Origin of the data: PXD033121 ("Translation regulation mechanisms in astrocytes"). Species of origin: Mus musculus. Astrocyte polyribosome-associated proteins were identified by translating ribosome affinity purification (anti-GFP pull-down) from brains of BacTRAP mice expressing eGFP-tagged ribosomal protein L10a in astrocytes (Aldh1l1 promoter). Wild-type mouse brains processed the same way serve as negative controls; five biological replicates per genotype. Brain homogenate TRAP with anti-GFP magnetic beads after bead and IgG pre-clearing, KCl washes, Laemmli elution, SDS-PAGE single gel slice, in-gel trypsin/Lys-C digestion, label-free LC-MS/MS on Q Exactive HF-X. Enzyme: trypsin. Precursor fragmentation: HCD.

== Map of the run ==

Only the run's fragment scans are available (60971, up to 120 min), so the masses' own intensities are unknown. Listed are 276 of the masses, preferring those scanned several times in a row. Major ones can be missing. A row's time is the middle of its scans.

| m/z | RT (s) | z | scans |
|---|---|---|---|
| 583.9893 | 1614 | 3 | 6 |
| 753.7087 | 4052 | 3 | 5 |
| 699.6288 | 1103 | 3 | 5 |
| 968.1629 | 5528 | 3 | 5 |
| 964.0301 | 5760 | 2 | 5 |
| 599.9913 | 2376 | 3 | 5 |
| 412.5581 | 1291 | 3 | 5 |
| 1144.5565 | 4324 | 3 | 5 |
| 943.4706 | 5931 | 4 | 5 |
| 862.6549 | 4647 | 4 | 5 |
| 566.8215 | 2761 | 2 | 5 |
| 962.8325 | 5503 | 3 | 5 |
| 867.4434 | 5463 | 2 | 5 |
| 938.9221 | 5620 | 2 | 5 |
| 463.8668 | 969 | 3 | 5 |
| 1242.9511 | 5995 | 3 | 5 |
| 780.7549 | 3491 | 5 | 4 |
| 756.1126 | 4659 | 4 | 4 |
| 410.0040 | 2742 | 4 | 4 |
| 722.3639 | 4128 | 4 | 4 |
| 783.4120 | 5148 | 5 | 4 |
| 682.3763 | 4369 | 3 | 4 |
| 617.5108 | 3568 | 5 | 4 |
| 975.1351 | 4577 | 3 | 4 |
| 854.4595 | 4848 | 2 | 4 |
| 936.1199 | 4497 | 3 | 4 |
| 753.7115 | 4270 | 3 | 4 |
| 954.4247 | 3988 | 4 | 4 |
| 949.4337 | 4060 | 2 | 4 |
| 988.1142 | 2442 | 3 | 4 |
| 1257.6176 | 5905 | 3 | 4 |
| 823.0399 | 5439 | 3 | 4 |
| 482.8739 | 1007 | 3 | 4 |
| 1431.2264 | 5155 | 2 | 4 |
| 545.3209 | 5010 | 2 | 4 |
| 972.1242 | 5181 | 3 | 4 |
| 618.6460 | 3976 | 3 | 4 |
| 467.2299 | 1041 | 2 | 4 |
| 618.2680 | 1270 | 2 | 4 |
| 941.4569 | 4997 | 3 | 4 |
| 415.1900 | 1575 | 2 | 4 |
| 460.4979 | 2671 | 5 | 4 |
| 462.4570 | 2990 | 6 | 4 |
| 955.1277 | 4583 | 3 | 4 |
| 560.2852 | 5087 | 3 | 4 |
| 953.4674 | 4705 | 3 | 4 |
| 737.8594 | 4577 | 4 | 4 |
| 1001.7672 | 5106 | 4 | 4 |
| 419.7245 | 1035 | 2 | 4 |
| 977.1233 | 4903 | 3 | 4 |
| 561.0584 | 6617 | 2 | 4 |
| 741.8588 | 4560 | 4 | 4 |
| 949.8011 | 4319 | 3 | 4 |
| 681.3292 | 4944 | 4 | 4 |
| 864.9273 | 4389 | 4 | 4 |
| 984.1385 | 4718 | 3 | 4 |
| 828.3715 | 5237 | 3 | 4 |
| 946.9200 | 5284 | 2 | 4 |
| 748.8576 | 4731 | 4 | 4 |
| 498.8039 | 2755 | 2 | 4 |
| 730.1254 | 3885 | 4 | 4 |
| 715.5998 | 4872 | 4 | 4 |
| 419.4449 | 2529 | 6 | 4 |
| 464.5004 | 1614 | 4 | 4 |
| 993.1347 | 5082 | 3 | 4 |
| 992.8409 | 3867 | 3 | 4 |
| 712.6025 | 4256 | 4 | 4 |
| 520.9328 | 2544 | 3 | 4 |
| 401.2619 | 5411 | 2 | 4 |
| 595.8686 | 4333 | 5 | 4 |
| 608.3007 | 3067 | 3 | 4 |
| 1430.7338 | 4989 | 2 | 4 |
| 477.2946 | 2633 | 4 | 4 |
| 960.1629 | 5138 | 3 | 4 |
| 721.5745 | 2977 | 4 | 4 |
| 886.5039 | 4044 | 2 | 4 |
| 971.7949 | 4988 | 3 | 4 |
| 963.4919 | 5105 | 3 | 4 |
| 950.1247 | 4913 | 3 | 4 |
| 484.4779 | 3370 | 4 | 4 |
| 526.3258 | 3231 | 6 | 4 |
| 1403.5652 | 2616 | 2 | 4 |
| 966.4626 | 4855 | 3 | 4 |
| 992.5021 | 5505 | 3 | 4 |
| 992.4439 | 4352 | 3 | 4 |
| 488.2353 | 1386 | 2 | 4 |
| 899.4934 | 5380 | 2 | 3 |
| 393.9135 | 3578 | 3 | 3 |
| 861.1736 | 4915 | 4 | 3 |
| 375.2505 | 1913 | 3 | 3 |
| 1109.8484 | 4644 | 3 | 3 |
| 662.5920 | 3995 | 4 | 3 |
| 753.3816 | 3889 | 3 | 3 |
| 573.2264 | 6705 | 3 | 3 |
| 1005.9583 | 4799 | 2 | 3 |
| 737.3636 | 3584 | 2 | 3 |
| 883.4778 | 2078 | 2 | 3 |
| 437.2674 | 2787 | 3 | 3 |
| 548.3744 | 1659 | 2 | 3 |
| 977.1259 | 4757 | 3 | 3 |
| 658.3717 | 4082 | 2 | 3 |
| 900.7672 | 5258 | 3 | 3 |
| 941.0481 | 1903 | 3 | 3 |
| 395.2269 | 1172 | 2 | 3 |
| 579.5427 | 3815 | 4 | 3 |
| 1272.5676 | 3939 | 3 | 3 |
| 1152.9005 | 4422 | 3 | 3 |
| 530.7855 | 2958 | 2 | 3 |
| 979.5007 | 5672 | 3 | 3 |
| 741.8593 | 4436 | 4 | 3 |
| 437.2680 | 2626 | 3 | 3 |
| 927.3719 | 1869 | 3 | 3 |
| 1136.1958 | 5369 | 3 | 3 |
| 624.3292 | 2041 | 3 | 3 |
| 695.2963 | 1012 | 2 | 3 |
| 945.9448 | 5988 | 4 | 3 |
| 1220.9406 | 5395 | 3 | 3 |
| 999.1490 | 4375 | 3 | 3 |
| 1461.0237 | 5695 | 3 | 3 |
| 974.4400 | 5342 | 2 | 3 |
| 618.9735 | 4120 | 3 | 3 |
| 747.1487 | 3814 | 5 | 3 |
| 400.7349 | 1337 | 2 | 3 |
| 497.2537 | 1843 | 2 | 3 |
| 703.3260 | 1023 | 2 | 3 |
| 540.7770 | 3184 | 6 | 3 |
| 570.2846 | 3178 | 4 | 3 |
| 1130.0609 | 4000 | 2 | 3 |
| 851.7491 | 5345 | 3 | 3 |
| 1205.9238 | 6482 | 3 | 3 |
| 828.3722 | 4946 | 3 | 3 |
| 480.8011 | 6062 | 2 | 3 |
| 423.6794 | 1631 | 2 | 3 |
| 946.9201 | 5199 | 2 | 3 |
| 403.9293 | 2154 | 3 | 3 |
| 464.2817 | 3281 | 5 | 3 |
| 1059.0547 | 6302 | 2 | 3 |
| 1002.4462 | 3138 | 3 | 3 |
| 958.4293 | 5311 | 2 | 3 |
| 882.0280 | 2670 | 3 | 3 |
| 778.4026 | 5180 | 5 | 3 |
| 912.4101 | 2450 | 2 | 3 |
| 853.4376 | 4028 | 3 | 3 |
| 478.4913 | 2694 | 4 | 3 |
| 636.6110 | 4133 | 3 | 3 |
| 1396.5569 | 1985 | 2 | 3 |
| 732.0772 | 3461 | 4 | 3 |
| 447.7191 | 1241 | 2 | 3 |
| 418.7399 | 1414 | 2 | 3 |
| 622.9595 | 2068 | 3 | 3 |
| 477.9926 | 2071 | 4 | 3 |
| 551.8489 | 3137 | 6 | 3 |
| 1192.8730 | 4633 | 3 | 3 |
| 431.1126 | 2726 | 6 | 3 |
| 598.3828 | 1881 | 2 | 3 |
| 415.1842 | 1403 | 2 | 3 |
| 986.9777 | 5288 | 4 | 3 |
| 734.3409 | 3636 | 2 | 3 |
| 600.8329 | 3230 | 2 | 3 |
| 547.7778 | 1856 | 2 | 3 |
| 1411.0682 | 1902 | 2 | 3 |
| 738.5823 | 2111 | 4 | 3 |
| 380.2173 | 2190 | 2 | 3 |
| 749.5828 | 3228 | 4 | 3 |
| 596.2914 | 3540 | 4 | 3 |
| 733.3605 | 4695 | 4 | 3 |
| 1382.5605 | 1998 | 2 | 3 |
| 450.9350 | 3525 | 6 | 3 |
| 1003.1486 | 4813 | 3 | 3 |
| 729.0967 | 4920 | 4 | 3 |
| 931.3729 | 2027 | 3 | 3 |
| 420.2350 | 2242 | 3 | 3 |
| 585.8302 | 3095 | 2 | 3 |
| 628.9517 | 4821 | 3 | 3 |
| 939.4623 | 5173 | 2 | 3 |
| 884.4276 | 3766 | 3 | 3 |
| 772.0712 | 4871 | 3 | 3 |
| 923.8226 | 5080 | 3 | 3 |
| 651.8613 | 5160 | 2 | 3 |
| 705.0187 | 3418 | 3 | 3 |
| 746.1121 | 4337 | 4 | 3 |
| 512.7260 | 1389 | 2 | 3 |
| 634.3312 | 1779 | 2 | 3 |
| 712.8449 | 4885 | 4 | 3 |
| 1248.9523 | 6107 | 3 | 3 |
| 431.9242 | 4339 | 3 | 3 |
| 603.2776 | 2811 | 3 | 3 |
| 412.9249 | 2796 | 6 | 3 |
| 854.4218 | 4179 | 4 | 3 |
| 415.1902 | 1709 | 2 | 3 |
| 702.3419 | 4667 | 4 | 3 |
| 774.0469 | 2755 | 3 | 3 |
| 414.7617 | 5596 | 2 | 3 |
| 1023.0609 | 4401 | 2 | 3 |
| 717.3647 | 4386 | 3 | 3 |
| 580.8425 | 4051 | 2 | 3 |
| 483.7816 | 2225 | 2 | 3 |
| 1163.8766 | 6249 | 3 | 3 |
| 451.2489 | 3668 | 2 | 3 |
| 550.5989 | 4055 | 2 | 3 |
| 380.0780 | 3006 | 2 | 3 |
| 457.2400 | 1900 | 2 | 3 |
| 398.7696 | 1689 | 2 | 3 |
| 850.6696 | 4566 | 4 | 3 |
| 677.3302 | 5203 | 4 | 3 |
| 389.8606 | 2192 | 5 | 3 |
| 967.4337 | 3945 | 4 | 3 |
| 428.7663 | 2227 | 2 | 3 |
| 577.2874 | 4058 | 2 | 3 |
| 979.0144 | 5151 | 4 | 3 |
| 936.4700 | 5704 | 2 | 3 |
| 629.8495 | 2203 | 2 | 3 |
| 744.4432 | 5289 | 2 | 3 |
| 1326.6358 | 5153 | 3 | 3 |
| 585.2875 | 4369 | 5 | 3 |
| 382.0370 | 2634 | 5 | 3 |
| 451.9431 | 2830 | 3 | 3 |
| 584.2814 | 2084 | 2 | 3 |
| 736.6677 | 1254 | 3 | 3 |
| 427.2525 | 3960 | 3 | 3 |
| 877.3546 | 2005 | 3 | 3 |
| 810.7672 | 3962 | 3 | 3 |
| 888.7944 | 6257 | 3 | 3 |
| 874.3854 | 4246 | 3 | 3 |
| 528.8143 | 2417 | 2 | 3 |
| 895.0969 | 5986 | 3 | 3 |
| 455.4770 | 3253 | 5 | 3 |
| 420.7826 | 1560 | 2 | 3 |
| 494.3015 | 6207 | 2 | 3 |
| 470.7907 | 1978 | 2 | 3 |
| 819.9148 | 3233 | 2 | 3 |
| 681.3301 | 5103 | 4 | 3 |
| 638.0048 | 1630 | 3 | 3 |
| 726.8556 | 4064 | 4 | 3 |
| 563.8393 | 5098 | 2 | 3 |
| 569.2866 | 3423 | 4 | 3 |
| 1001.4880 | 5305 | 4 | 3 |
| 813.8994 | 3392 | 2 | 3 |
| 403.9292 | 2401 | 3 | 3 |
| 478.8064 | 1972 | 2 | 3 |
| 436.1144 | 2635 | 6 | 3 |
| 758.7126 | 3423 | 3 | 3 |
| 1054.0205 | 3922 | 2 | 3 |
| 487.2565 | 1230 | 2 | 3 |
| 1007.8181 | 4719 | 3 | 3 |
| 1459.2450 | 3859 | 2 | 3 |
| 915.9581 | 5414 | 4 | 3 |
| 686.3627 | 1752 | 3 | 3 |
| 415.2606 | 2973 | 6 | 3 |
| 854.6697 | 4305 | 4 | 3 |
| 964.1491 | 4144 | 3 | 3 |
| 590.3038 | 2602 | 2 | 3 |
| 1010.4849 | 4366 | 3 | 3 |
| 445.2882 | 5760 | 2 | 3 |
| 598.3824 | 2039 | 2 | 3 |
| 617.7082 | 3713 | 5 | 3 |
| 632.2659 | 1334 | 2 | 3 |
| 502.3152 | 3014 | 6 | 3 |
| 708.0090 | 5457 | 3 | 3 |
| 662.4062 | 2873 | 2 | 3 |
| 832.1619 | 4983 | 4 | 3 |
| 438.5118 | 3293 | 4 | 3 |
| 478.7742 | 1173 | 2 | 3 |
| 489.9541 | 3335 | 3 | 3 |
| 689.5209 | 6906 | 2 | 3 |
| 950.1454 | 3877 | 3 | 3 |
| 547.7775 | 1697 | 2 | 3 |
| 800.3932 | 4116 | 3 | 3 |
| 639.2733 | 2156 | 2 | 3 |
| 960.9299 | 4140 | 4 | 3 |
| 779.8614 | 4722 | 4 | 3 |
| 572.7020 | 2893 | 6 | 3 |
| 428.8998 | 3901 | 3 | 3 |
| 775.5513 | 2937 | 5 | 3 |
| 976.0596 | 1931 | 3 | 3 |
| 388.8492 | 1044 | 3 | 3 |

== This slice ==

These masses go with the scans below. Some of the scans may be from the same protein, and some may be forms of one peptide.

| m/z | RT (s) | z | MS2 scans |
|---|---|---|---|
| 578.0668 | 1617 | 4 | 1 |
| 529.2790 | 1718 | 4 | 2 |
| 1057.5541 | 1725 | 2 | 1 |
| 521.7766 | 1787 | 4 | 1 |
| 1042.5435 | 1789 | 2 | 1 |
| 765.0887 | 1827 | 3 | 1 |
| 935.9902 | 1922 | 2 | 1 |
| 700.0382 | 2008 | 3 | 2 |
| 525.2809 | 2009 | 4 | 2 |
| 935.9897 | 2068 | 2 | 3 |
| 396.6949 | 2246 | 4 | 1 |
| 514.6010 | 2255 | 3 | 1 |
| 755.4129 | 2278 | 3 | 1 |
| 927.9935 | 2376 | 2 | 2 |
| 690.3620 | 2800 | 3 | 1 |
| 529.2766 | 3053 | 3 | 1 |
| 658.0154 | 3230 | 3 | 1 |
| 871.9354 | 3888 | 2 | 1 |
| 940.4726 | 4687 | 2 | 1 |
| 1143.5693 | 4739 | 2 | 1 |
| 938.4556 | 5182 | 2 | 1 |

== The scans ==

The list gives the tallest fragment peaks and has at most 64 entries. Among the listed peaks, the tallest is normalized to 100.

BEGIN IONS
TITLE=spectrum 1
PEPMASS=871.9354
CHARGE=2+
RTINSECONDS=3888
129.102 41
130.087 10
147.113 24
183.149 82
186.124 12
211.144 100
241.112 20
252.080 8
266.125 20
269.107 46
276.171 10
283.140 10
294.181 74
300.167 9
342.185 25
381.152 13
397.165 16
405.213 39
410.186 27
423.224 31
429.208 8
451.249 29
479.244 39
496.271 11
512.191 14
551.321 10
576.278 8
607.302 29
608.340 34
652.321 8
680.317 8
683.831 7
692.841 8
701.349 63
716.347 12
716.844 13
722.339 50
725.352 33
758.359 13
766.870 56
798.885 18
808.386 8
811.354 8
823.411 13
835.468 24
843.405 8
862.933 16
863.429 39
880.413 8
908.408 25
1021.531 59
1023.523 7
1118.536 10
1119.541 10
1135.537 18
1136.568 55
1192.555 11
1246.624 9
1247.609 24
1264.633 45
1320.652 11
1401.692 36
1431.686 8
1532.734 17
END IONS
Matches:
* PIMHQDWLNGKEFK | confident
Source protein: Ig gamma-1 chain C region secreted form (Ighg1, P01868)
Peak assignments:
| m/z | ion |
|---|---|
| 129.102 | y1-H2O |
| 130.087 | y1-NH3 |
| 147.113 | y1 |
| 183.149 | a2 |
| 186.124 | int GK |
| 211.144 | b2 |
| 241.112 | int MH-CO |
| 266.125 | int HQ |
| 269.107 | int MH |
| 276.171 | y2-H2O |
| 294.181 | y2 |
| 300.167 | int NGK |
| 342.185 | b3 |
| 381.152 | int HQD |
| 397.165 | int MHQ |
| 405.213 | y3-H2O |
| 423.224 | y3 |
| 429.208 | int NGKE |
| 451.249 | a4 |
| 479.244 | b4 |
| 512.191 | int MHQD |
| 551.321 | y4 |
| 607.302 | b5 |
| 608.340 | y5 |
| 652.321 | b11-NH3++ |
| 692.841 | y11-NH3++ |
| 701.349 | y11++ |
| 716.347 | b12-H2O++ |
| 716.844 | b12-NH3++ |
| 725.352 | b12++ |
| 758.359 | y12-NH3++ |
| 766.870 | y12++ |
| 798.885 | b13++ |
| 823.411 | y13++ |
| 835.468 | y7 |
| 862.933 | precursor-H2O++ |
| 863.429 | precursor-NH3++ |
| 880.413 | a7 |
| 908.408 | b7 |
| 1119.541 | y9-NH3 |
| 1135.537 | b9 |
| 1136.568 | y9 |
| 1192.555 | b10 |
| 1246.624 | y10-H2O |
| 1247.609 | y10-NH3 |
| 1264.633 | y10 |
| 1320.652 | b11 |
| 1401.692 | y11 |
| 1431.686 | b12-H2O |
| 1532.734 | y12 |

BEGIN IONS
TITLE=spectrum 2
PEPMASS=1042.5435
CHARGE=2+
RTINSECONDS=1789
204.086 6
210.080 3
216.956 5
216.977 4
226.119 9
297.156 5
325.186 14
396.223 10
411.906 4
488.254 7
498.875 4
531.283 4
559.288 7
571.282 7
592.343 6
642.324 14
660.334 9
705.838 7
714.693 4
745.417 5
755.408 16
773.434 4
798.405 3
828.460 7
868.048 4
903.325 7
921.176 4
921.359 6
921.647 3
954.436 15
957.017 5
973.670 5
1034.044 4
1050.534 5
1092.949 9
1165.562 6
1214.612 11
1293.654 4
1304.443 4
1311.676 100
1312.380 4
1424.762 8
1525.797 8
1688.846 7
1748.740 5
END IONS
Matches:
* APQVYTIPPPKEQMAK(carb)DK | doubtful
* APQVYTIPPPK(carb)EQMAKDK | doubtful
Source protein: Ig gamma-1 chain C region secreted form (Ighg1, P01868), if the peptide is right
Peak assignments (top candidate):
| m/z | ion |
|---|---|
| 226.119 | int PQ |
| 297.156 | b3 |
| 325.186 | int PQV |
| 396.223 | b4 |
| 488.254 | int PQVY |
| 559.288 | b5 |
| 642.324 | b6-H2O |
| 660.334 | b6 |
| 755.408 | b7-H2O |
| 773.434 | b7 |
| 1034.044 | precursor-NH3++ |
| 1214.612 | y10 |
| 1293.654 | y11-H2O |
| 1311.676 | y11 |
| 1424.762 | y12 |
| 1525.797 | y13 |
| 1688.846 | y14 |

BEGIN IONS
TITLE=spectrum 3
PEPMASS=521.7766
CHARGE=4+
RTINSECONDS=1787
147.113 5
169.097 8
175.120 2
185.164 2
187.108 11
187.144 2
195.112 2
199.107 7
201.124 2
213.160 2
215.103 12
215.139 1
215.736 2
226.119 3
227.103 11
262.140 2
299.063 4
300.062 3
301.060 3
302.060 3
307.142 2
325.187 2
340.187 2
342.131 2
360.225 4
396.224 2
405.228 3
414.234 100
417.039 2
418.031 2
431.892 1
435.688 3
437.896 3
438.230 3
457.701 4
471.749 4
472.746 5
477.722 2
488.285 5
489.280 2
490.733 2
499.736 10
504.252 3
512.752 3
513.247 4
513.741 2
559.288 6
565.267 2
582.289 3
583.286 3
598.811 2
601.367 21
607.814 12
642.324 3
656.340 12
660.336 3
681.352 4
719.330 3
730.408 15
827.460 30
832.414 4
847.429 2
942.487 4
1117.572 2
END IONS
Matches:
* APQVYTIPPPK(carb)EQMAKDK | tentative
* APQVYTIPPPKEQMAK(carb)DK | tentative
Source protein: Ig gamma-1 chain C region secreted form (Ighg1, P01868)
Peak assignments (top candidate):
| m/z | ion |
|---|---|
| 147.113 | y1 |
| 169.097 | b2 |
| 187.108 | y3-NH3++ |
| 262.140 | y2 |
| 396.224 | b4 |
| 437.896 | y11+++ |
| 438.230 | y11+++ isotope |
| 559.288 | b5 |
| 598.811 | y10-H2O++ |
| 607.814 | y10++ |
| 642.324 | b6-H2O |
| 656.340 | y11++ |
| 660.336 | b6 |
| 1117.572 | y9 |

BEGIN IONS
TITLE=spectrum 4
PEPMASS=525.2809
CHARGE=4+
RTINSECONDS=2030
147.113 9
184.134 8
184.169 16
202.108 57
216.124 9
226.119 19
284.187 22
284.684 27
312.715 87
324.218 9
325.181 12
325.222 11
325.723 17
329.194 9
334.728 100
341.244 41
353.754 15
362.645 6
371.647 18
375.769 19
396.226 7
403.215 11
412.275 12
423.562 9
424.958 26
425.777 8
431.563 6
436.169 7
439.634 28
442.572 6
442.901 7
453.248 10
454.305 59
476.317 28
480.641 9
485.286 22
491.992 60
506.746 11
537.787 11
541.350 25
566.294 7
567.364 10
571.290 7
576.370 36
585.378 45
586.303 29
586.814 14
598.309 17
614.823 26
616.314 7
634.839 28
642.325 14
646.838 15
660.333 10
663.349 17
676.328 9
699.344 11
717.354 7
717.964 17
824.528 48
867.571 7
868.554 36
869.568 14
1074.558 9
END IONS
Matches:
* (cam)-APQVYTIPPPKEQMAKDK | doubtful
Source protein: Ig gamma-1 chain C region secreted form (Ighg1, P01868), if the peptide is right
Peak assignments:
| m/z | ion |
|---|---|
| 147.113 | y1 |
| 226.119 | b2 |
| 423.562 | y11+++ |
| 453.248 | b4 |
| 537.787 | y9++ |
| 586.303 | y10++ |
| 598.309 | b5-H2O |
| 616.314 | b5 |
| 634.839 | y11++ |
| 699.344 | b6-H2O |
| 717.354 | b6 |
| 1074.558 | y9 |

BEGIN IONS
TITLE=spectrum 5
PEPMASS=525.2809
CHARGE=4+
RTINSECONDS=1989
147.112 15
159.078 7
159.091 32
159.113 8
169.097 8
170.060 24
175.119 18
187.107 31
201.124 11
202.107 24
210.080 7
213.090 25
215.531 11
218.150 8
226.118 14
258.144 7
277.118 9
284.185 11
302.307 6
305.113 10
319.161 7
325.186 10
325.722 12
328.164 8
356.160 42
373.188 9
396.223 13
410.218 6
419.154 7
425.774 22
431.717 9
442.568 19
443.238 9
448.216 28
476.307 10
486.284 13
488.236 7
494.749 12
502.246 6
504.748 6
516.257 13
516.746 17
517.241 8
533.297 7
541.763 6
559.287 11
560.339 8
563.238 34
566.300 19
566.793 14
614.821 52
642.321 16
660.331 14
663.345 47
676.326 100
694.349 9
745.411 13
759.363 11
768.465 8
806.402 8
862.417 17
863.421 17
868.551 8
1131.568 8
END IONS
Matches:
* APQVYTIPPPKEQMAKD(cam)K | tentative
* APQVYTIPPPKEQM(cam)AKDK | doubtful
Source protein: Ig gamma-1 chain C region secreted form (Ighg1, P01868), if the peptide is right
Peak assignments (top candidate):
| m/z | ion |
|---|---|
| 147.112 | y1 |
| 169.097 | b2 |
| 319.161 | y2 |
| 325.186 | int PQV |
| 396.223 | b4 |
| 410.218 | y10+++ |
| 442.568 | y11+++ |
| 517.241 | int KEQM |
| 559.287 | b5 |
| 566.300 | y9++ |
| 614.821 | y10++ |
| 642.321 | b6-H2O |
| 660.331 | b6 |
| 663.345 | y11++ |
| 1131.568 | y9 |

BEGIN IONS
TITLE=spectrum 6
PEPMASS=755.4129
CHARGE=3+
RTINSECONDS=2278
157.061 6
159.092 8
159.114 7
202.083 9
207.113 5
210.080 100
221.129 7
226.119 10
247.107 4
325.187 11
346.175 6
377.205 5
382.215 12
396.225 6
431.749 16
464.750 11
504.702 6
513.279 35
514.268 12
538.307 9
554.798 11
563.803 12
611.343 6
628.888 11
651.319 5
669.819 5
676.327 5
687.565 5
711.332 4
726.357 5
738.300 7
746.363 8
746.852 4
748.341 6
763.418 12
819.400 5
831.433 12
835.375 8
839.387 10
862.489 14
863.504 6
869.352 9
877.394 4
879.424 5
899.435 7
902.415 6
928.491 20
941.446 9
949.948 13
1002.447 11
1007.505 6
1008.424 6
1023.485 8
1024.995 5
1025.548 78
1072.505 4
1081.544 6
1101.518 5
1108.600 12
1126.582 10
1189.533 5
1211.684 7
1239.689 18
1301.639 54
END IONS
Matches:
* GRPK(fo)APQVYTIPPPKEQMAK | doubtful
* (fo)-GRPKAPQVYTIPPPKEQMAK | doubtful
Source protein: Ig gamma-1 chain C region secreted form (Ighg1, P01868), if the peptide is right
Peak assignments (top candidate):
| m/z | ion |
|---|---|
| 325.187 | int PK(fo)A |
| 382.215 | b7++ |
| 396.225 | int APQV |
| 431.749 | b8++ |
| 464.750 | y8++ |
| 513.279 | b9++ |
| 538.307 | b5 |
| 554.798 | b10-H2O++ |
| 563.803 | b10++ |
| 611.343 | b11-H2O++ |
| 763.418 | b7 |
| 831.433 | y7 |
| 862.489 | b8 |
| 928.491 | y8 |
| 1025.548 | b9 |
| 1108.600 | b10-H2O |
| 1126.582 | b10 |
| 1211.684 | a11 |
| 1239.689 | b11 |

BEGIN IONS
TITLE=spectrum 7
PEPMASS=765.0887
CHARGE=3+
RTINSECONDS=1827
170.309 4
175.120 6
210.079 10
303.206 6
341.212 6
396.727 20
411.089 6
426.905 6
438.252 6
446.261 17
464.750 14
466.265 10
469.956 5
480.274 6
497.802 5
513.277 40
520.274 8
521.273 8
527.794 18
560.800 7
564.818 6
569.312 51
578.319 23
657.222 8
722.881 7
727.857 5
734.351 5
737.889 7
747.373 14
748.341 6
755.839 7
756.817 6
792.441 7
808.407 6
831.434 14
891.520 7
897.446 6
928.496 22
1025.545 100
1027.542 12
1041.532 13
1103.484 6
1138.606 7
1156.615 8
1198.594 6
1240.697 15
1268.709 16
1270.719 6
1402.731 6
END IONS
Matches:
* GRPK(cam)APQVYTIPPPKEQMAK | doubtful
* (cam)-GRPKAPQVYTIPPPKEQMAK | doubtful
Source protein: Ig gamma-1 chain C region secreted form (Ighg1, P01868), if the peptide is right
Peak assignments (top candidate):
| m/z | ion |
|---|---|
| 396.727 | b7++ |
| 446.261 | b8++ |
| 464.750 | y8++ |
| 513.277 | y9++ |
| 527.794 | b9++ |
| 569.312 | b10-H2O++ |
| 578.319 | b10++ |
| 792.441 | b7 |
| 831.434 | y7 |
| 891.520 | b8 |
| 928.496 | y8 |
| 1025.545 | y9 |
| 1268.709 | b11 |
| 1402.731 | y12 |

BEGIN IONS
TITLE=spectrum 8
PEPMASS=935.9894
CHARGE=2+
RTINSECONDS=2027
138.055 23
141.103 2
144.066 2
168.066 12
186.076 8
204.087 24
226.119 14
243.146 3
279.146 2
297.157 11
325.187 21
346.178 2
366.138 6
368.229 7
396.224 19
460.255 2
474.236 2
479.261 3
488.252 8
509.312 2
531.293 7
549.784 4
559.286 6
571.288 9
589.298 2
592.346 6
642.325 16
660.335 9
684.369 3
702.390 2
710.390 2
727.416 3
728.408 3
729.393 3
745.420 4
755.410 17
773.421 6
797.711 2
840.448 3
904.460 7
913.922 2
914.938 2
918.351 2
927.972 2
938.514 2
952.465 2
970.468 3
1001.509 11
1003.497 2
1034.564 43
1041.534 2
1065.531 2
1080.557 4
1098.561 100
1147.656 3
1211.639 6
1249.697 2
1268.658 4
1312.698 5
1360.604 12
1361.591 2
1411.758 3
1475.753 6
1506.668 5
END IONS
Matches:
* APQVYTIPPPK(cam)EQM(ox)AK | tentative
* APQVYTIPPPKE(cam)QM(ox)AK | doubtful
Source protein: Ig gamma-1 chain C region secreted form (Ighg1, P01868), if the peptide is right
Peak assignments (top candidate):
| m/z | ion |
|---|---|
| 141.103 | a2 |
| 226.119 | int PQ |
| 279.146 | b3-H2O |
| 297.157 | b3 |
| 325.187 | int PQV |
| 368.229 | a4 |
| 396.224 | b4 |
| 488.252 | int PQVY |
| 531.293 | a5 |
| 549.784 | y9++ |
| 559.286 | b5 |
| 589.298 | int PQVYT |
| 642.325 | b6-H2O |
| 660.335 | b6 |
| 745.420 | a7 |
| 755.410 | b7-H2O |
| 773.421 | b7 |
| 904.460 | y7 |
| 1001.509 | y8 |
| 1034.564 | y9-CH4SO |
| 1080.557 | y9-H2O |
| 1098.561 | y9 |
| 1211.639 | y10 |
| 1249.697 | b11 |
| 1312.698 | y11 |
| 1411.758 | y12-CH4SO |
| 1475.753 | y12 |

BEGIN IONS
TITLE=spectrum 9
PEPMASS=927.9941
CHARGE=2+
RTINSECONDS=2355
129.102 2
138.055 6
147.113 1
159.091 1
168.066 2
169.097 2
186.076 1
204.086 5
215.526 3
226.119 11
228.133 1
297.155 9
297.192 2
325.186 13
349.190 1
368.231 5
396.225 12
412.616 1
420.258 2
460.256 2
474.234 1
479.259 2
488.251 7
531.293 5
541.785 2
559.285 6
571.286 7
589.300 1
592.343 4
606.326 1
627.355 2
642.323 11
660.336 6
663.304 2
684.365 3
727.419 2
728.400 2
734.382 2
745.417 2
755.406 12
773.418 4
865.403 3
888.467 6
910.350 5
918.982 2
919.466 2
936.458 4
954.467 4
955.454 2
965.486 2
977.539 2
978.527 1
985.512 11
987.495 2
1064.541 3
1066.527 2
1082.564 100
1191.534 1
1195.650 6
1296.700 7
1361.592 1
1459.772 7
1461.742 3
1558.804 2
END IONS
Matches:
* APQVYTIPPPKE(cam)QMAK | tentative
* APQVYTIPPPK(cam)EQMAK | doubtful
Source protein: Ig gamma-1 chain C region secreted form (Ighg1, P01868), if the peptide is right
Peak assignments (top candidate):
| m/z | ion |
|---|---|
| 129.102 | y1-H2O |
| 147.113 | y1 |
| 169.097 | b2 |
| 226.119 | int PQ |
| 228.133 | int QV |
| 297.155 | b3 |
| 325.186 | int PQV |
| 349.190 | y3 |
| 368.231 | a4 |
| 396.225 | b4 |
| 420.258 | int PPPK |
| 488.251 | int PQVY |
| 531.293 | a5 |
| 541.785 | y9++ |
| 559.285 | b5 |
| 589.300 | int PQVYT |
| 606.326 | int PPPKE(cam) |
| 642.323 | b6-H2O |
| 660.336 | b6 |
| 663.304 | y5 |
| 734.382 | int PPPKE(cam)Q |
| 755.406 | b7-H2O |
| 773.418 | b7 |
| 888.467 | y7 |
| 918.982 | precursor-H2O++ |
| 919.466 | precursor-NH3++ |
| 985.512 | y8 |
| 1064.541 | y9-H2O |
| 1082.564 | y9 |
| 1195.650 | y10 |
| 1296.700 | y11 |
| 1459.772 | y12 |

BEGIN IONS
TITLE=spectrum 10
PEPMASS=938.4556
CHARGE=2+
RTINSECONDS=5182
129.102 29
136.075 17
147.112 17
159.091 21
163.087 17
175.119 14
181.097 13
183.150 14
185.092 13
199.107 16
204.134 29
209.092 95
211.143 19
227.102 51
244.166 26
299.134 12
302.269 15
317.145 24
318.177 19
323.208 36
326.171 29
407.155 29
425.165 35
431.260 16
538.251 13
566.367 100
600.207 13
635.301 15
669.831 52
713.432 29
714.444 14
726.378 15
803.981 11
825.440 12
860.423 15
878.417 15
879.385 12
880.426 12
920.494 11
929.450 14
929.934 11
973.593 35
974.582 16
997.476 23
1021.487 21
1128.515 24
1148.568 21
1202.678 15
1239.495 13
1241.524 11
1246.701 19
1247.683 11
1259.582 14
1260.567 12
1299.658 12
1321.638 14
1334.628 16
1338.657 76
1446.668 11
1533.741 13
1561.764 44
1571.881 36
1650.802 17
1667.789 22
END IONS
Matches: unknown

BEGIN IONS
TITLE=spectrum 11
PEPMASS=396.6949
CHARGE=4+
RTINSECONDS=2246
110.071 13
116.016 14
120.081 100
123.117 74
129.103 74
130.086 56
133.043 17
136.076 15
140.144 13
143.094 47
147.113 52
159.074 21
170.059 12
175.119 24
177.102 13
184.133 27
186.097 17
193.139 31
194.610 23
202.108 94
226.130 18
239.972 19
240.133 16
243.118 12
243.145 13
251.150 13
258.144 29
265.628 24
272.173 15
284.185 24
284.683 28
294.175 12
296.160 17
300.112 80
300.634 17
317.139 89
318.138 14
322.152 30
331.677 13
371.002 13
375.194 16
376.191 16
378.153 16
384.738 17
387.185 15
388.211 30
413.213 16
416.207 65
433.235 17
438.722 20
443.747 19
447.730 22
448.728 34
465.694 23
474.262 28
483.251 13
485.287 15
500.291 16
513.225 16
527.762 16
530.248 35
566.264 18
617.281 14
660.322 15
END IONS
Matches:
* C(cam)RVNSAAFPAPIEK and an aluminium ion in place of three protons (+23.958 Da), position not fixed by the fragments | fairly confident
Source protein: Ig gamma-1 chain C region secreted form (Ighg1, P01868)
Peak assignments:
| m/z | ion |
|---|---|
| 120.081 | immonium F |
| 129.103 | y1-H2O |
| 130.086 | y1-NH3 |
| 133.043 | a1 |
| 147.113 | y1 |
| 159.074 | b2++ |
| 265.628 | b4++ |
| 300.112 | y2 |
| 300.634 | b5-NH3++ |
| 317.139 | b2 |
| 388.211 | a3 |
| 413.213 | y7++ |
| 416.207 | b3 |
| 448.728 | y8++ |
| 513.225 | b4-NH3 |
| 527.762 | y10++ |
| 530.248 | b4 |
| 617.281 | b5 |
| 660.322 | y6-H2O |

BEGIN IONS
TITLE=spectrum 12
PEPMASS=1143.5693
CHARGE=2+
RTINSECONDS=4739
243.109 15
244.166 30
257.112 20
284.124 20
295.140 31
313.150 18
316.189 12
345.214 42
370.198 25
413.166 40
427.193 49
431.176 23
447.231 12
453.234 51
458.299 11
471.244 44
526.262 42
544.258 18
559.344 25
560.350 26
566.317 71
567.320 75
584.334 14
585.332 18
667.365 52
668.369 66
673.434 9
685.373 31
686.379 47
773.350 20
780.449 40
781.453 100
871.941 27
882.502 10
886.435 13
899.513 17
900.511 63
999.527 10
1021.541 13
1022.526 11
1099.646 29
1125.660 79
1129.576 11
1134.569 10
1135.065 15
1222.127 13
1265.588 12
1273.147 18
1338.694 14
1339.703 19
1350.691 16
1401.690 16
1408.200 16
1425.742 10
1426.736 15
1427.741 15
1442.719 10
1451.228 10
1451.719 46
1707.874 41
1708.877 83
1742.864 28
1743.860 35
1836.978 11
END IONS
Matches:
* S(fo)VSELPIMHQDWLNGKEFK | doubtful
* SVS(fo)ELPIMHQDWLNGKEFK | doubtful
* (fo)-SVSELPIMHQDWLNGKEFK | doubtful
Source protein: Ig gamma-1 chain C region secreted form (Ighg1, P01868), if the peptide is right
Peak assignments (top candidate):
| m/z | ion |
|---|---|
| 284.124 | b3-H2O |
| 413.166 | b4-H2O |
| 431.176 | b4 |
| 544.258 | b5 |
| 871.941 | y14++ |
| 1021.541 | y8 |
| 1134.569 | precursor-H2O++ |
| 1135.065 | precursor-NH3++ |
| 1265.588 | b11 |
| 1401.690 | y11 |
| 1742.864 | y14 |
| 1743.860 | y14 isotope |

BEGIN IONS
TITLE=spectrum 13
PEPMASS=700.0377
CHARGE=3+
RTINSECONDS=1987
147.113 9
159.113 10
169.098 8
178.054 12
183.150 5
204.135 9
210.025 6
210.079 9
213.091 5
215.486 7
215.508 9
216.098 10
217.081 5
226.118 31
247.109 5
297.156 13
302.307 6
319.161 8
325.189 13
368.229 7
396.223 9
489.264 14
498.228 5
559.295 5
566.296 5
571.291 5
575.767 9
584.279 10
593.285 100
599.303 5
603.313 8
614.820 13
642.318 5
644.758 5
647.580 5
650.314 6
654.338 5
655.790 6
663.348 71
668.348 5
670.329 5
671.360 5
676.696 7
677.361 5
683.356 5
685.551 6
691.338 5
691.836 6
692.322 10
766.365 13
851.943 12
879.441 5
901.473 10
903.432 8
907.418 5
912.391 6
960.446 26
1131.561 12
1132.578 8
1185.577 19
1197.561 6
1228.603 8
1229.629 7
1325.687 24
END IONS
Matches:
* APQVYTIPPPKEQMAKD(cam)K | tentative
* APQVYTIPPPKEQMAKDK(cam) | doubtful
Source protein: Ig gamma-1 chain C region secreted form (Ighg1, P01868), if the peptide is right
Peak assignments (top candidate):
| m/z | ion |
|---|---|
| 147.113 | y1 |
| 169.098 | b2 |
| 297.156 | b3 |
| 319.161 | y2 |
| 325.189 | int PQV |
| 368.229 | a4 |
| 396.223 | b4 |
| 559.295 | b5 |
| 566.296 | y9++ |
| 614.820 | y10++ |
| 642.318 | b6-H2O |
| 654.338 | y11-H2O++ |
| 663.348 | y11++ |
| 677.361 | int PPPKEQ |
| 851.943 | y14++ |
| 901.473 | y15++ |
| 1325.687 | y11 |

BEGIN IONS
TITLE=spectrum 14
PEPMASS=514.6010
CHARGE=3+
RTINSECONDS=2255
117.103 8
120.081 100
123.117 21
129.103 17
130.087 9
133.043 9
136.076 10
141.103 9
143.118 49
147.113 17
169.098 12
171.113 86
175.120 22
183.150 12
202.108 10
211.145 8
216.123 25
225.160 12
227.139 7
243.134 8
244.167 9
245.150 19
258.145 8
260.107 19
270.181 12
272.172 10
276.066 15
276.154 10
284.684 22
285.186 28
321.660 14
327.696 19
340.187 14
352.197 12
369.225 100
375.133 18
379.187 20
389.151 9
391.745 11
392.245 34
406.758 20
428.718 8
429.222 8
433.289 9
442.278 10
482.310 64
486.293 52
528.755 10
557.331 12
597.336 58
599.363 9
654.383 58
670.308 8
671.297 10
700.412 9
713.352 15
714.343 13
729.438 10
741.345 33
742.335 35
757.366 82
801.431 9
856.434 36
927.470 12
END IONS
Matches:
* C(cam)RVNS(-h2o)AAFPAPIEK | leaning
Source protein: Ig gamma-1 chain C region secreted form (Ighg1, P01868), if the peptide is right
Peak assignments:
| m/z | ion |
|---|---|
| 120.081 | immonium F |
| 129.103 | y1-H2O |
| 130.087 | y1-NH3 |
| 133.043 | a1 |
| 147.113 | y1 |
| 258.145 | y2-H2O |
| 276.154 | y2 |
| 327.696 | y6++ |
| 340.187 | int PIE |
| 486.293 | y4 |
| 528.755 | b10++ |
| 557.331 | y5 |
| 654.383 | y6 |
| 670.308 | b6 |
| 713.352 | a7 |
| 741.345 | b7 |

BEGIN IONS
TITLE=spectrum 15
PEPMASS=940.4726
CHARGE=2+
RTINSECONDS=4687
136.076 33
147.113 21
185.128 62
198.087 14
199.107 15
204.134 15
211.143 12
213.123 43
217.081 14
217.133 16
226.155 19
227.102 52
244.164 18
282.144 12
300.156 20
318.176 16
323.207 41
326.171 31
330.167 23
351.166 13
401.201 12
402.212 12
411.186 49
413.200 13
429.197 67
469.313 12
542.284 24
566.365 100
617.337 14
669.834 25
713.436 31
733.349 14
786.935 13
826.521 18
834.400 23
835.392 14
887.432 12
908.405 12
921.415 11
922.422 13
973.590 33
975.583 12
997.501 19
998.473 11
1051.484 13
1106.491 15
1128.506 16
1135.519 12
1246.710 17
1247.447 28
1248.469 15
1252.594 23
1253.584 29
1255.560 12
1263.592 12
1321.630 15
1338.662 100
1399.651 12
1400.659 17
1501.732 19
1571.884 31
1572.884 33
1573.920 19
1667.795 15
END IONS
Matches:
* (+26)-SVSELPIMHQDWLNGK | fairly confident
Source protein: Ig gamma-1 chain C region secreted form (Ighg1, P01868)
Peak assignments:
| m/z | ion |
|---|---|
| 147.113 | y1 |
| 185.128 | a2 |
| 204.134 | y2 |
| 213.123 | b2 |
| 282.144 | b3-H2O |
| 300.156 | b3 |
| 318.176 | y3 |
| 330.167 | int SEL |
| 401.201 | a4 |
| 411.186 | b4-H2O |
| 429.197 | b4 |
| 542.284 | b5 |
| 617.337 | y5 |
| 669.834 | y11++ |
| 834.400 | y14++ |
| 997.501 | y8 |
| 1128.506 | y9 |
| 1263.592 | b11 |
| 1321.630 | y11-NH3 |
| 1338.662 | y11 |
| 1667.795 | y14 |

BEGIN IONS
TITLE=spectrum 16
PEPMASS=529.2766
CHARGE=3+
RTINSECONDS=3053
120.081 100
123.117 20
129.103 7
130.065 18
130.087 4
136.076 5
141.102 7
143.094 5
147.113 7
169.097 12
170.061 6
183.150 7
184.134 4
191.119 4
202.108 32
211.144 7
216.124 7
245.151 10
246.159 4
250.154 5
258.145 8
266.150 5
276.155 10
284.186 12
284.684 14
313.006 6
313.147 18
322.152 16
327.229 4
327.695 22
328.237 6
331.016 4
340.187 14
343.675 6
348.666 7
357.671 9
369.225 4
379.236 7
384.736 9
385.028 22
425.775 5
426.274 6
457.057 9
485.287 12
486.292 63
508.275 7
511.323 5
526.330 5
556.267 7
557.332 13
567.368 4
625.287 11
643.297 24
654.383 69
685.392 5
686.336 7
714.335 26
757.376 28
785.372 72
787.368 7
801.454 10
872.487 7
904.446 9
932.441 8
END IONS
Matches:
* (+26)-C(cam)RVNSAAFPAPIEK | leaning
Source protein: Ig gamma-1 chain C region secreted form (Ighg1, P01868), if the peptide is right
Peak assignments:
| m/z | ion |
|---|---|
| 120.081 | immonium F |
| 129.103 | y1-H2O |
| 130.087 | y1-NH3 |
| 141.102 | int PA-CO |
| 147.113 | y1 |
| 169.097 | int PA |
| 183.150 | int PI-CO |
| 211.144 | int PI |
| 258.145 | y2-H2O |
| 266.150 | int PAP |
| 276.155 | y2 |
| 313.147 | b5-H2O++ |
| 322.152 | b5++ |
| 327.695 | y6++ |
| 340.187 | int PIE |
| 348.666 | b6-H2O++ |
| 357.671 | b6++ |
| 379.236 | int PAPI |
| 486.292 | y4 |
| 508.275 | int PAPIE |
| 556.267 | b4 |
| 557.332 | y5 |
| 625.287 | b5-H2O |
| 643.297 | b5 |
| 654.383 | y6 |
| 686.336 | a6 |
| 714.335 | b6 |
| 757.376 | a7 |
| 785.372 | b7 |
| 801.454 | y7 |
| 872.487 | y8 |
| 904.446 | a8 |
| 932.441 | b8 |

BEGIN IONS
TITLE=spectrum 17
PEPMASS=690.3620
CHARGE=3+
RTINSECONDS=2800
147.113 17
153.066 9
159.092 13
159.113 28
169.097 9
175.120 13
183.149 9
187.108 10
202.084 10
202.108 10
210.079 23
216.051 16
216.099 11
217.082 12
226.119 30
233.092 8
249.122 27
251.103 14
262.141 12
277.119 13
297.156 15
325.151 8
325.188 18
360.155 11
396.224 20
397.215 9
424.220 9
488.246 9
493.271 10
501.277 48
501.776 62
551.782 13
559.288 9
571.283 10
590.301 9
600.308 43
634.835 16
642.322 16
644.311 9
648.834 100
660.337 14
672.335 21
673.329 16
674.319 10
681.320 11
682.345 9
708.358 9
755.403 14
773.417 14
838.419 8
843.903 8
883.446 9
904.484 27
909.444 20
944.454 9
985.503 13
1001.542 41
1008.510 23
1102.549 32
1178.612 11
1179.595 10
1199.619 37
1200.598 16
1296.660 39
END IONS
Matches:
* APQVYTIPPPK(fo)EQMAKDK | tentative
* APQVYTIPPPKEQMAK(fo)DK | doubtful
Source protein: Ig gamma-1 chain C region secreted form (Ighg1, P01868), if the peptide is right
Peak assignments (top candidate):
| m/z | ion |
|---|---|
| 147.113 | y1 |
| 169.097 | b2 |
| 187.108 | y3-NH3++ |
| 262.141 | y2 |
| 297.156 | b3 |
| 325.188 | int PQV |
| 396.224 | b4 |
| 551.782 | y9++ |
| 559.288 | b5 |
| 600.308 | y10++ |
| 642.322 | b6-H2O |
| 648.834 | y11++ |
| 660.337 | b6 |
| 755.403 | b7-H2O |
| 773.417 | b7 |
| 1102.549 | y9 |
| 1199.619 | y10 |
| 1296.660 | y11 |

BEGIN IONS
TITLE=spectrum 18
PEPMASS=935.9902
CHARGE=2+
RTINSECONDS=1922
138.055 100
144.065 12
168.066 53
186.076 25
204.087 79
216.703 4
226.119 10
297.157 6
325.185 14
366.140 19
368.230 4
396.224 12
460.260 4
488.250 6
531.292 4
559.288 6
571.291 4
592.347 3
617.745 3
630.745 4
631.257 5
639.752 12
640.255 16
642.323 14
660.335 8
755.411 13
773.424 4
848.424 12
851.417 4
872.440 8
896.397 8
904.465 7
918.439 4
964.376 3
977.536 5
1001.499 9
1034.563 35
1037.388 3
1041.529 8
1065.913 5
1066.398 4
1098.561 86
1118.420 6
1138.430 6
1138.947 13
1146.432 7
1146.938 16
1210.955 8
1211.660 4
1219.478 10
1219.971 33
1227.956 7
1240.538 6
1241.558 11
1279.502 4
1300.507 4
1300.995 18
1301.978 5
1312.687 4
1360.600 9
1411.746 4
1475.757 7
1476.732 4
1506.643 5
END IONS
Matches:
* APQVYTIPPPKE(cam)QM(ox)AK | doubtful
* APQVYTIPPPK(cam)EQM(ox)AK | doubtful
Source protein: Ig gamma-1 chain C region secreted form (Ighg1, P01868), if the peptide is right
Peak assignments (top candidate):
| m/z | ion |
|---|---|
| 297.157 | b3 |
| 325.185 | int PQV |
| 368.230 | a4 |
| 396.224 | b4 |
| 488.250 | int PQVY |
| 531.292 | a5 |
| 559.288 | b5 |
| 642.323 | b6-H2O |
| 660.335 | b6 |
| 755.411 | b7-H2O |
| 773.424 | b7 |
| 904.465 | y7 |
| 1001.499 | y8 |
| 1034.563 | y9-CH4SO |
| 1098.561 | y9 |
| 1211.660 | y10 |
| 1312.687 | y11 |
| 1475.757 | y12 |

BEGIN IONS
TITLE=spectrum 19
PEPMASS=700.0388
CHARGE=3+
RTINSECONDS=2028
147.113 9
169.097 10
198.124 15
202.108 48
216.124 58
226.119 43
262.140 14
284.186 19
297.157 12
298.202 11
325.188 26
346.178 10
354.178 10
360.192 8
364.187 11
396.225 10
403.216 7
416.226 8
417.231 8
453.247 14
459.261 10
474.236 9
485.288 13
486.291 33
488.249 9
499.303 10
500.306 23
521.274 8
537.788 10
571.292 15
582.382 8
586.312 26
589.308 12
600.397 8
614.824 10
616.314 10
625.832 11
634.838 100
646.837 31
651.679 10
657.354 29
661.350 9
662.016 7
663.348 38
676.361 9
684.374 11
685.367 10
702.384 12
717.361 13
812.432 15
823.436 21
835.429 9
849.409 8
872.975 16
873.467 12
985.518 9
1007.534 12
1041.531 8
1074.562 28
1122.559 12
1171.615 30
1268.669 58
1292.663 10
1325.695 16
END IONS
Matches:
* (cam)-APQVYTIPPPKEQMAKDK | leaning
Source protein: Ig gamma-1 chain C region secreted form (Ighg1, P01868), if the peptide is right
Peak assignments:
| m/z | ion |
|---|---|
| 147.113 | y1 |
| 198.124 | a2 |
| 226.119 | b2 |
| 262.140 | y2 |
| 325.188 | int PQV |
| 346.178 | int VYT-H2O |
| 354.178 | b3 |
| 364.187 | int VYT |
| 453.247 | b4 |
| 488.249 | int PQVY |
| 537.788 | y9++ |
| 586.312 | y10++ |
| 616.314 | b5 |
| 625.832 | y11-H2O++ |
| 634.838 | y11++ |
| 657.354 | y17+++ |
| 702.384 | int PQVYTI |
| 717.361 | b6 |
| 812.432 | b7-H2O |
| 823.436 | y14++ |
| 849.409 | y7 |
| 872.975 | y15++ |
| 985.518 | y17++ |
| 1074.562 | y9 |
| 1171.615 | y10 |
| 1268.669 | y11 |

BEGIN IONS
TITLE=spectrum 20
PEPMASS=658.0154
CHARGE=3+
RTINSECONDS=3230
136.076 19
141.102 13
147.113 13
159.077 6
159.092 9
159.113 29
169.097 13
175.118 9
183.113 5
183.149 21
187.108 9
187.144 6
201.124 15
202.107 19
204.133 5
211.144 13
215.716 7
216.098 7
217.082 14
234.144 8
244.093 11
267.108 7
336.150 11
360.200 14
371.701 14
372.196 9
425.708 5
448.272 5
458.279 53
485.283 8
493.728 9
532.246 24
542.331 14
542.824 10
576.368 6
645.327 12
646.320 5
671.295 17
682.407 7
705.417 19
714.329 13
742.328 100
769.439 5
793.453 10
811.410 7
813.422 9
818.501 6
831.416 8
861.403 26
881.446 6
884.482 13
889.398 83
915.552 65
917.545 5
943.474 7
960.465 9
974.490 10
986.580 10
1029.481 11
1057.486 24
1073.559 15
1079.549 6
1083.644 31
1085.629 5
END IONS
Matches:
* C(cam)RVN(-nh3)SAAFPAPIEKTISK | leaning
Source protein: Ig gamma-1 chain C region secreted form (Ighg1, P01868), if the peptide is right
Peak assignments:
| m/z | ion |
|---|---|
| 141.102 | int PA-CO |
| 147.113 | y1 |
| 159.077 | int SA |
| 169.097 | int PA |
| 183.113 | int IS-H2O |
| 183.149 | int PI-CO |
| 201.124 | int IS |
| 211.144 | int PI |
| 234.144 | y2 |
| 336.150 | b6++ |
| 448.272 | y4 |
| 458.279 | y8++ |
| 485.283 | y9-NH3++ |
| 493.728 | b9++ |
| 542.331 | y10++ |
| 576.368 | y5 |
| 671.295 | b6 |
| 705.417 | y6 |
| 742.328 | b7 |
| 813.422 | b15++ |
| 818.501 | y7 |
| 861.403 | a8 |
| 889.398 | b8 |
| 915.552 | y8 |
| 986.580 | y9 |
| 1057.486 | b10 |
| 1083.644 | y10 |

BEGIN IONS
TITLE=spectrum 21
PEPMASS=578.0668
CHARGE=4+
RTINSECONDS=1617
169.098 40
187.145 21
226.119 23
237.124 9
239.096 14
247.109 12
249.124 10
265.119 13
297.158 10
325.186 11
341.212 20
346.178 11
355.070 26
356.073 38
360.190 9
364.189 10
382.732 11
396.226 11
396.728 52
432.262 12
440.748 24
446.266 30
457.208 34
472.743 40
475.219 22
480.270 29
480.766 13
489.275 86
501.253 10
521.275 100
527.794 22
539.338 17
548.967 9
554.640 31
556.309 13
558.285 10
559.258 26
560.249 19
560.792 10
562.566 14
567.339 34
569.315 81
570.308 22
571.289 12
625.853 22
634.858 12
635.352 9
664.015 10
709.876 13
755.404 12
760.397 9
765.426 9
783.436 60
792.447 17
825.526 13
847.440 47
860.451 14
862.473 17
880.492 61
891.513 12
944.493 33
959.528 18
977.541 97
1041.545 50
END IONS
Matches:
* GRPK(cam)APQVYTIPPPKEQM(ox)AK | doubtful
* (cam)-GRPKAPQVYTIPPPKEQM(ox)AK | doubtful
Source protein: Ig gamma-1 chain C region secreted form (Ighg1, P01868), if the peptide is right
Peak assignments (top candidate):
| m/z | ion |
|---|---|
| 297.158 | int APQ |
| 325.186 | int PQV |
| 346.178 | int VYT-H2O |
| 364.189 | int VYT |
| 396.226 | int APQV |
| 396.728 | b7++ |
| 440.748 | y8-CH4SO++ |
| 446.266 | b8++ |
| 472.743 | y8++ |
| 489.275 | y9-CH4SO++ |
| 521.275 | y9++ |
| 527.794 | b9++ |
| 567.339 | b5 |
| 569.315 | b10-H2O++ |
| 625.853 | b11-H2O++ |
| 634.858 | b11++ |
| 709.876 | y12++ |
| 783.436 | y7-CH4SO |
| 792.447 | b7 |
| 847.440 | y7 |
| 880.492 | y8-CH4SO |
| 891.513 | b8 |
| 944.493 | y8 |
| 977.541 | y9-CH4SO |
| 1041.545 | y9 |

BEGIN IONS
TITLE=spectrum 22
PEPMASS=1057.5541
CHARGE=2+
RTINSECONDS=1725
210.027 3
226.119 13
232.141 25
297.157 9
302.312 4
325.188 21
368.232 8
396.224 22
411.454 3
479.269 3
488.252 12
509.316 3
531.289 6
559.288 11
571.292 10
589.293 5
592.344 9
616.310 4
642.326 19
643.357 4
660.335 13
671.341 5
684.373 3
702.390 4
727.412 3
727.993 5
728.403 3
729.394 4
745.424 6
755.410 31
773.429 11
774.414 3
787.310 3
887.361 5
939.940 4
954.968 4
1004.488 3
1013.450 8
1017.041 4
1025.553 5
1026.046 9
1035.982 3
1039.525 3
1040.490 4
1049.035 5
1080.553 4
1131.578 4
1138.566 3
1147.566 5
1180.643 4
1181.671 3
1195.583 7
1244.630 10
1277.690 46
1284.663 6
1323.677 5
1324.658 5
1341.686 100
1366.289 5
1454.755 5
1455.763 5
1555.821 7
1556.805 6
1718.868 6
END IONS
Matches:
* APQVYTIPPPKEQM(ox)AKD(cam)K | doubtful
* APQVYTIPPPKE(cam)QM(ox)AKDK | doubtful
* APQVYTIPPPKEQM(ox)AK(cam)DK | doubtful
* APQVYTIPPPK(cam)EQM(ox)AKDK | doubtful
Source protein: Ig gamma-1 chain C region secreted form (Ighg1, P01868), if the peptide is right
Peak assignments (top candidate):
| m/z | ion |
|---|---|
| 226.119 | int PQ |
| 297.157 | b3 |
| 325.188 | int PQV |
| 368.232 | a4 |
| 396.224 | b4 |
| 488.252 | int PQVY |
| 531.289 | a5 |
| 559.288 | b5 |
| 642.326 | b6-H2O |
| 660.335 | b6 |
| 671.341 | y11++ |
| 729.394 | y6-CH4SO |
| 745.424 | a7 |
| 755.410 | b7-H2O |
| 773.429 | b7 |
| 1025.553 | precursor-CH4SO++ |
| 1026.046 | precursor-CH4SO++ isotope |
| 1049.035 | precursor-NH3++ |
| 1147.566 | y9 |
| 1244.630 | y10 |
| 1277.690 | y11-CH4SO |
| 1323.677 | y11-H2O |
| 1324.658 | y11-NH3 |
| 1341.686 | y11 |
| 1454.755 | y12 |
| 1455.763 | y12 isotope |
| 1555.821 | y13 |
| 1718.868 | y14 |

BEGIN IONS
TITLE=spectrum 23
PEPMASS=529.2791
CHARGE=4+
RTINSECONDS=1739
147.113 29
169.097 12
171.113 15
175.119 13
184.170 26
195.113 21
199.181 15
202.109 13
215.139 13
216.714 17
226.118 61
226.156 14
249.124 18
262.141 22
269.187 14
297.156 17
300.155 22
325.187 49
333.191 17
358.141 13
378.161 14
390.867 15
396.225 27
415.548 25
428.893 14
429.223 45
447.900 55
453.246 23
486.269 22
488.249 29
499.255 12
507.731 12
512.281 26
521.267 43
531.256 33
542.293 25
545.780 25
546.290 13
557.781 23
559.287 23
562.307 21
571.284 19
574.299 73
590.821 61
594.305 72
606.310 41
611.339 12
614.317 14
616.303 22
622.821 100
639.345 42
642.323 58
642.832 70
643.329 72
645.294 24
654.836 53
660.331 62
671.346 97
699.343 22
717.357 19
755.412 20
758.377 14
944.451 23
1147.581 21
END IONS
Matches:
* APQVYTIPPPKE(cam)QM(ox)AKDK | doubtful
* APQVYTIPPPKEQM(ox)AK(cam)DK | doubtful
* APQVYTIPPPK(cam)EQM(ox)AKDK | doubtful
Source protein: Ig gamma-1 chain C region secreted form (Ighg1, P01868), if the peptide is right
Peak assignments (top candidate):
| m/z | ion |
|---|---|
| 147.113 | y1 |
| 169.097 | b2 |
| 262.141 | y2 |
| 297.156 | b3 |
| 325.187 | int PQV |
| 396.225 | b4 |
| 415.548 | y10+++ |
| 447.900 | y11+++ |
| 488.249 | int PQVY |
| 542.293 | y9-CH4SO++ |
| 559.287 | b5 |
| 574.299 | y9++ |
| 590.821 | y10-CH4SO++ |
| 622.821 | y10++ |
| 639.345 | y11-CH4SO++ |
| 642.323 | b6-H2O |
| 660.331 | b6 |
| 671.346 | y11++ |
| 755.412 | b7-H2O |
| 1147.581 | y9 |

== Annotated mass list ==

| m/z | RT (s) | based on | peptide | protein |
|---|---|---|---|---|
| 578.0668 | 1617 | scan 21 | GRPK(cam)APQVYTIPPPKEQM(ox)AK (only a guess) | Ighg1, if the peptide is right |
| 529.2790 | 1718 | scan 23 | APQVYTIPPPKE(cam)QM(ox)AKDK (only a guess) | Ighg1, if the peptide is right |
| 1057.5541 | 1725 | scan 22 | APQVYTIPPPKEQM(ox)AKD(cam)K (only a guess) | Ighg1, if the peptide is right |
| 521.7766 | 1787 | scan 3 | APQVYTIPPPK(carb)EQMAKDK (site uncertain) | Ighg1 |
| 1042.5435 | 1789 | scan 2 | APQVYTIPPPKEQMAK(carb)DK (only a guess) | Ighg1, if the peptide is right |
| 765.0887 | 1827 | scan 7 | GRPK(cam)APQVYTIPPPKEQMAK (only a guess) | Ighg1, if the peptide is right |
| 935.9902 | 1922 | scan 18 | APQVYTIPPPKE(cam)QM(ox)AK (only a guess) | Ighg1, if the peptide is right |
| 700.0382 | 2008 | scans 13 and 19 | (cam)-APQVYTIPPPKEQMAKDK (uncertain) | Ighg1, if the peptide is right |
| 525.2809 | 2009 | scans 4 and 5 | APQVYTIPPPKEQMAKD(cam)K (uncertain) | Ighg1, if the peptide is right |
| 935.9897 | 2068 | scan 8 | APQVYTIPPPK(cam)EQM(ox)AK (uncertain) | Ighg1, if the peptide is right |
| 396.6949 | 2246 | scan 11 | C(cam)RVNSAAFPAPIEK with an aluminium ion in place of three protons (+23.958 Da); the site is not settled | Ighg1 |
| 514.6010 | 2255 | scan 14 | C(cam)RVNS(-h2o)AAFPAPIEK (uncertain) | Ighg1, if the peptide is right |
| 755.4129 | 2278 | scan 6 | GRPK(fo)APQVYTIPPPKEQMAK (only a guess) | Ighg1, if the peptide is right |
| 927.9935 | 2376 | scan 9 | APQVYTIPPPKE(cam)QMAK (uncertain) | Ighg1, if the peptide is right |
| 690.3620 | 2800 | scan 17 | APQVYTIPPPK(fo)EQMAKDK (uncertain) | Ighg1, if the peptide is right |
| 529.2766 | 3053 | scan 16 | (+26)-C(cam)RVNSAAFPAPIEK (uncertain) | Ighg1, if the peptide is right |
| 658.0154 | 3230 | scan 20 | C(cam)RVN(-nh3)SAAFPAPIEKTISK (uncertain) | Ighg1, if the peptide is right |
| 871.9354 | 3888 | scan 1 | PIMHQDWLNGKEFK | Ighg1 |
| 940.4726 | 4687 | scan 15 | (+26)-SVSELPIMHQDWLNGK | Ighg1 |
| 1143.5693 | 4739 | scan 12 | S(fo)VSELPIMHQDWLNGKEFK (only a guess) | Ighg1, if the peptide is right |
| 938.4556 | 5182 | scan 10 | no label | - |

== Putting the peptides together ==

- Scans 1, 3, 11 and 15: 4 peptides of Ig gamma-1 chain C region secreted form (Ighg1, P01868). These scans cover residues 179-211 and 222-239 of its 324 residues. Scans 2, 4, 5, 6, 7, 8, 9, 12, 13, 14, 16, 17, 18, 19, 20, 21, 22 and 23 may belong here too.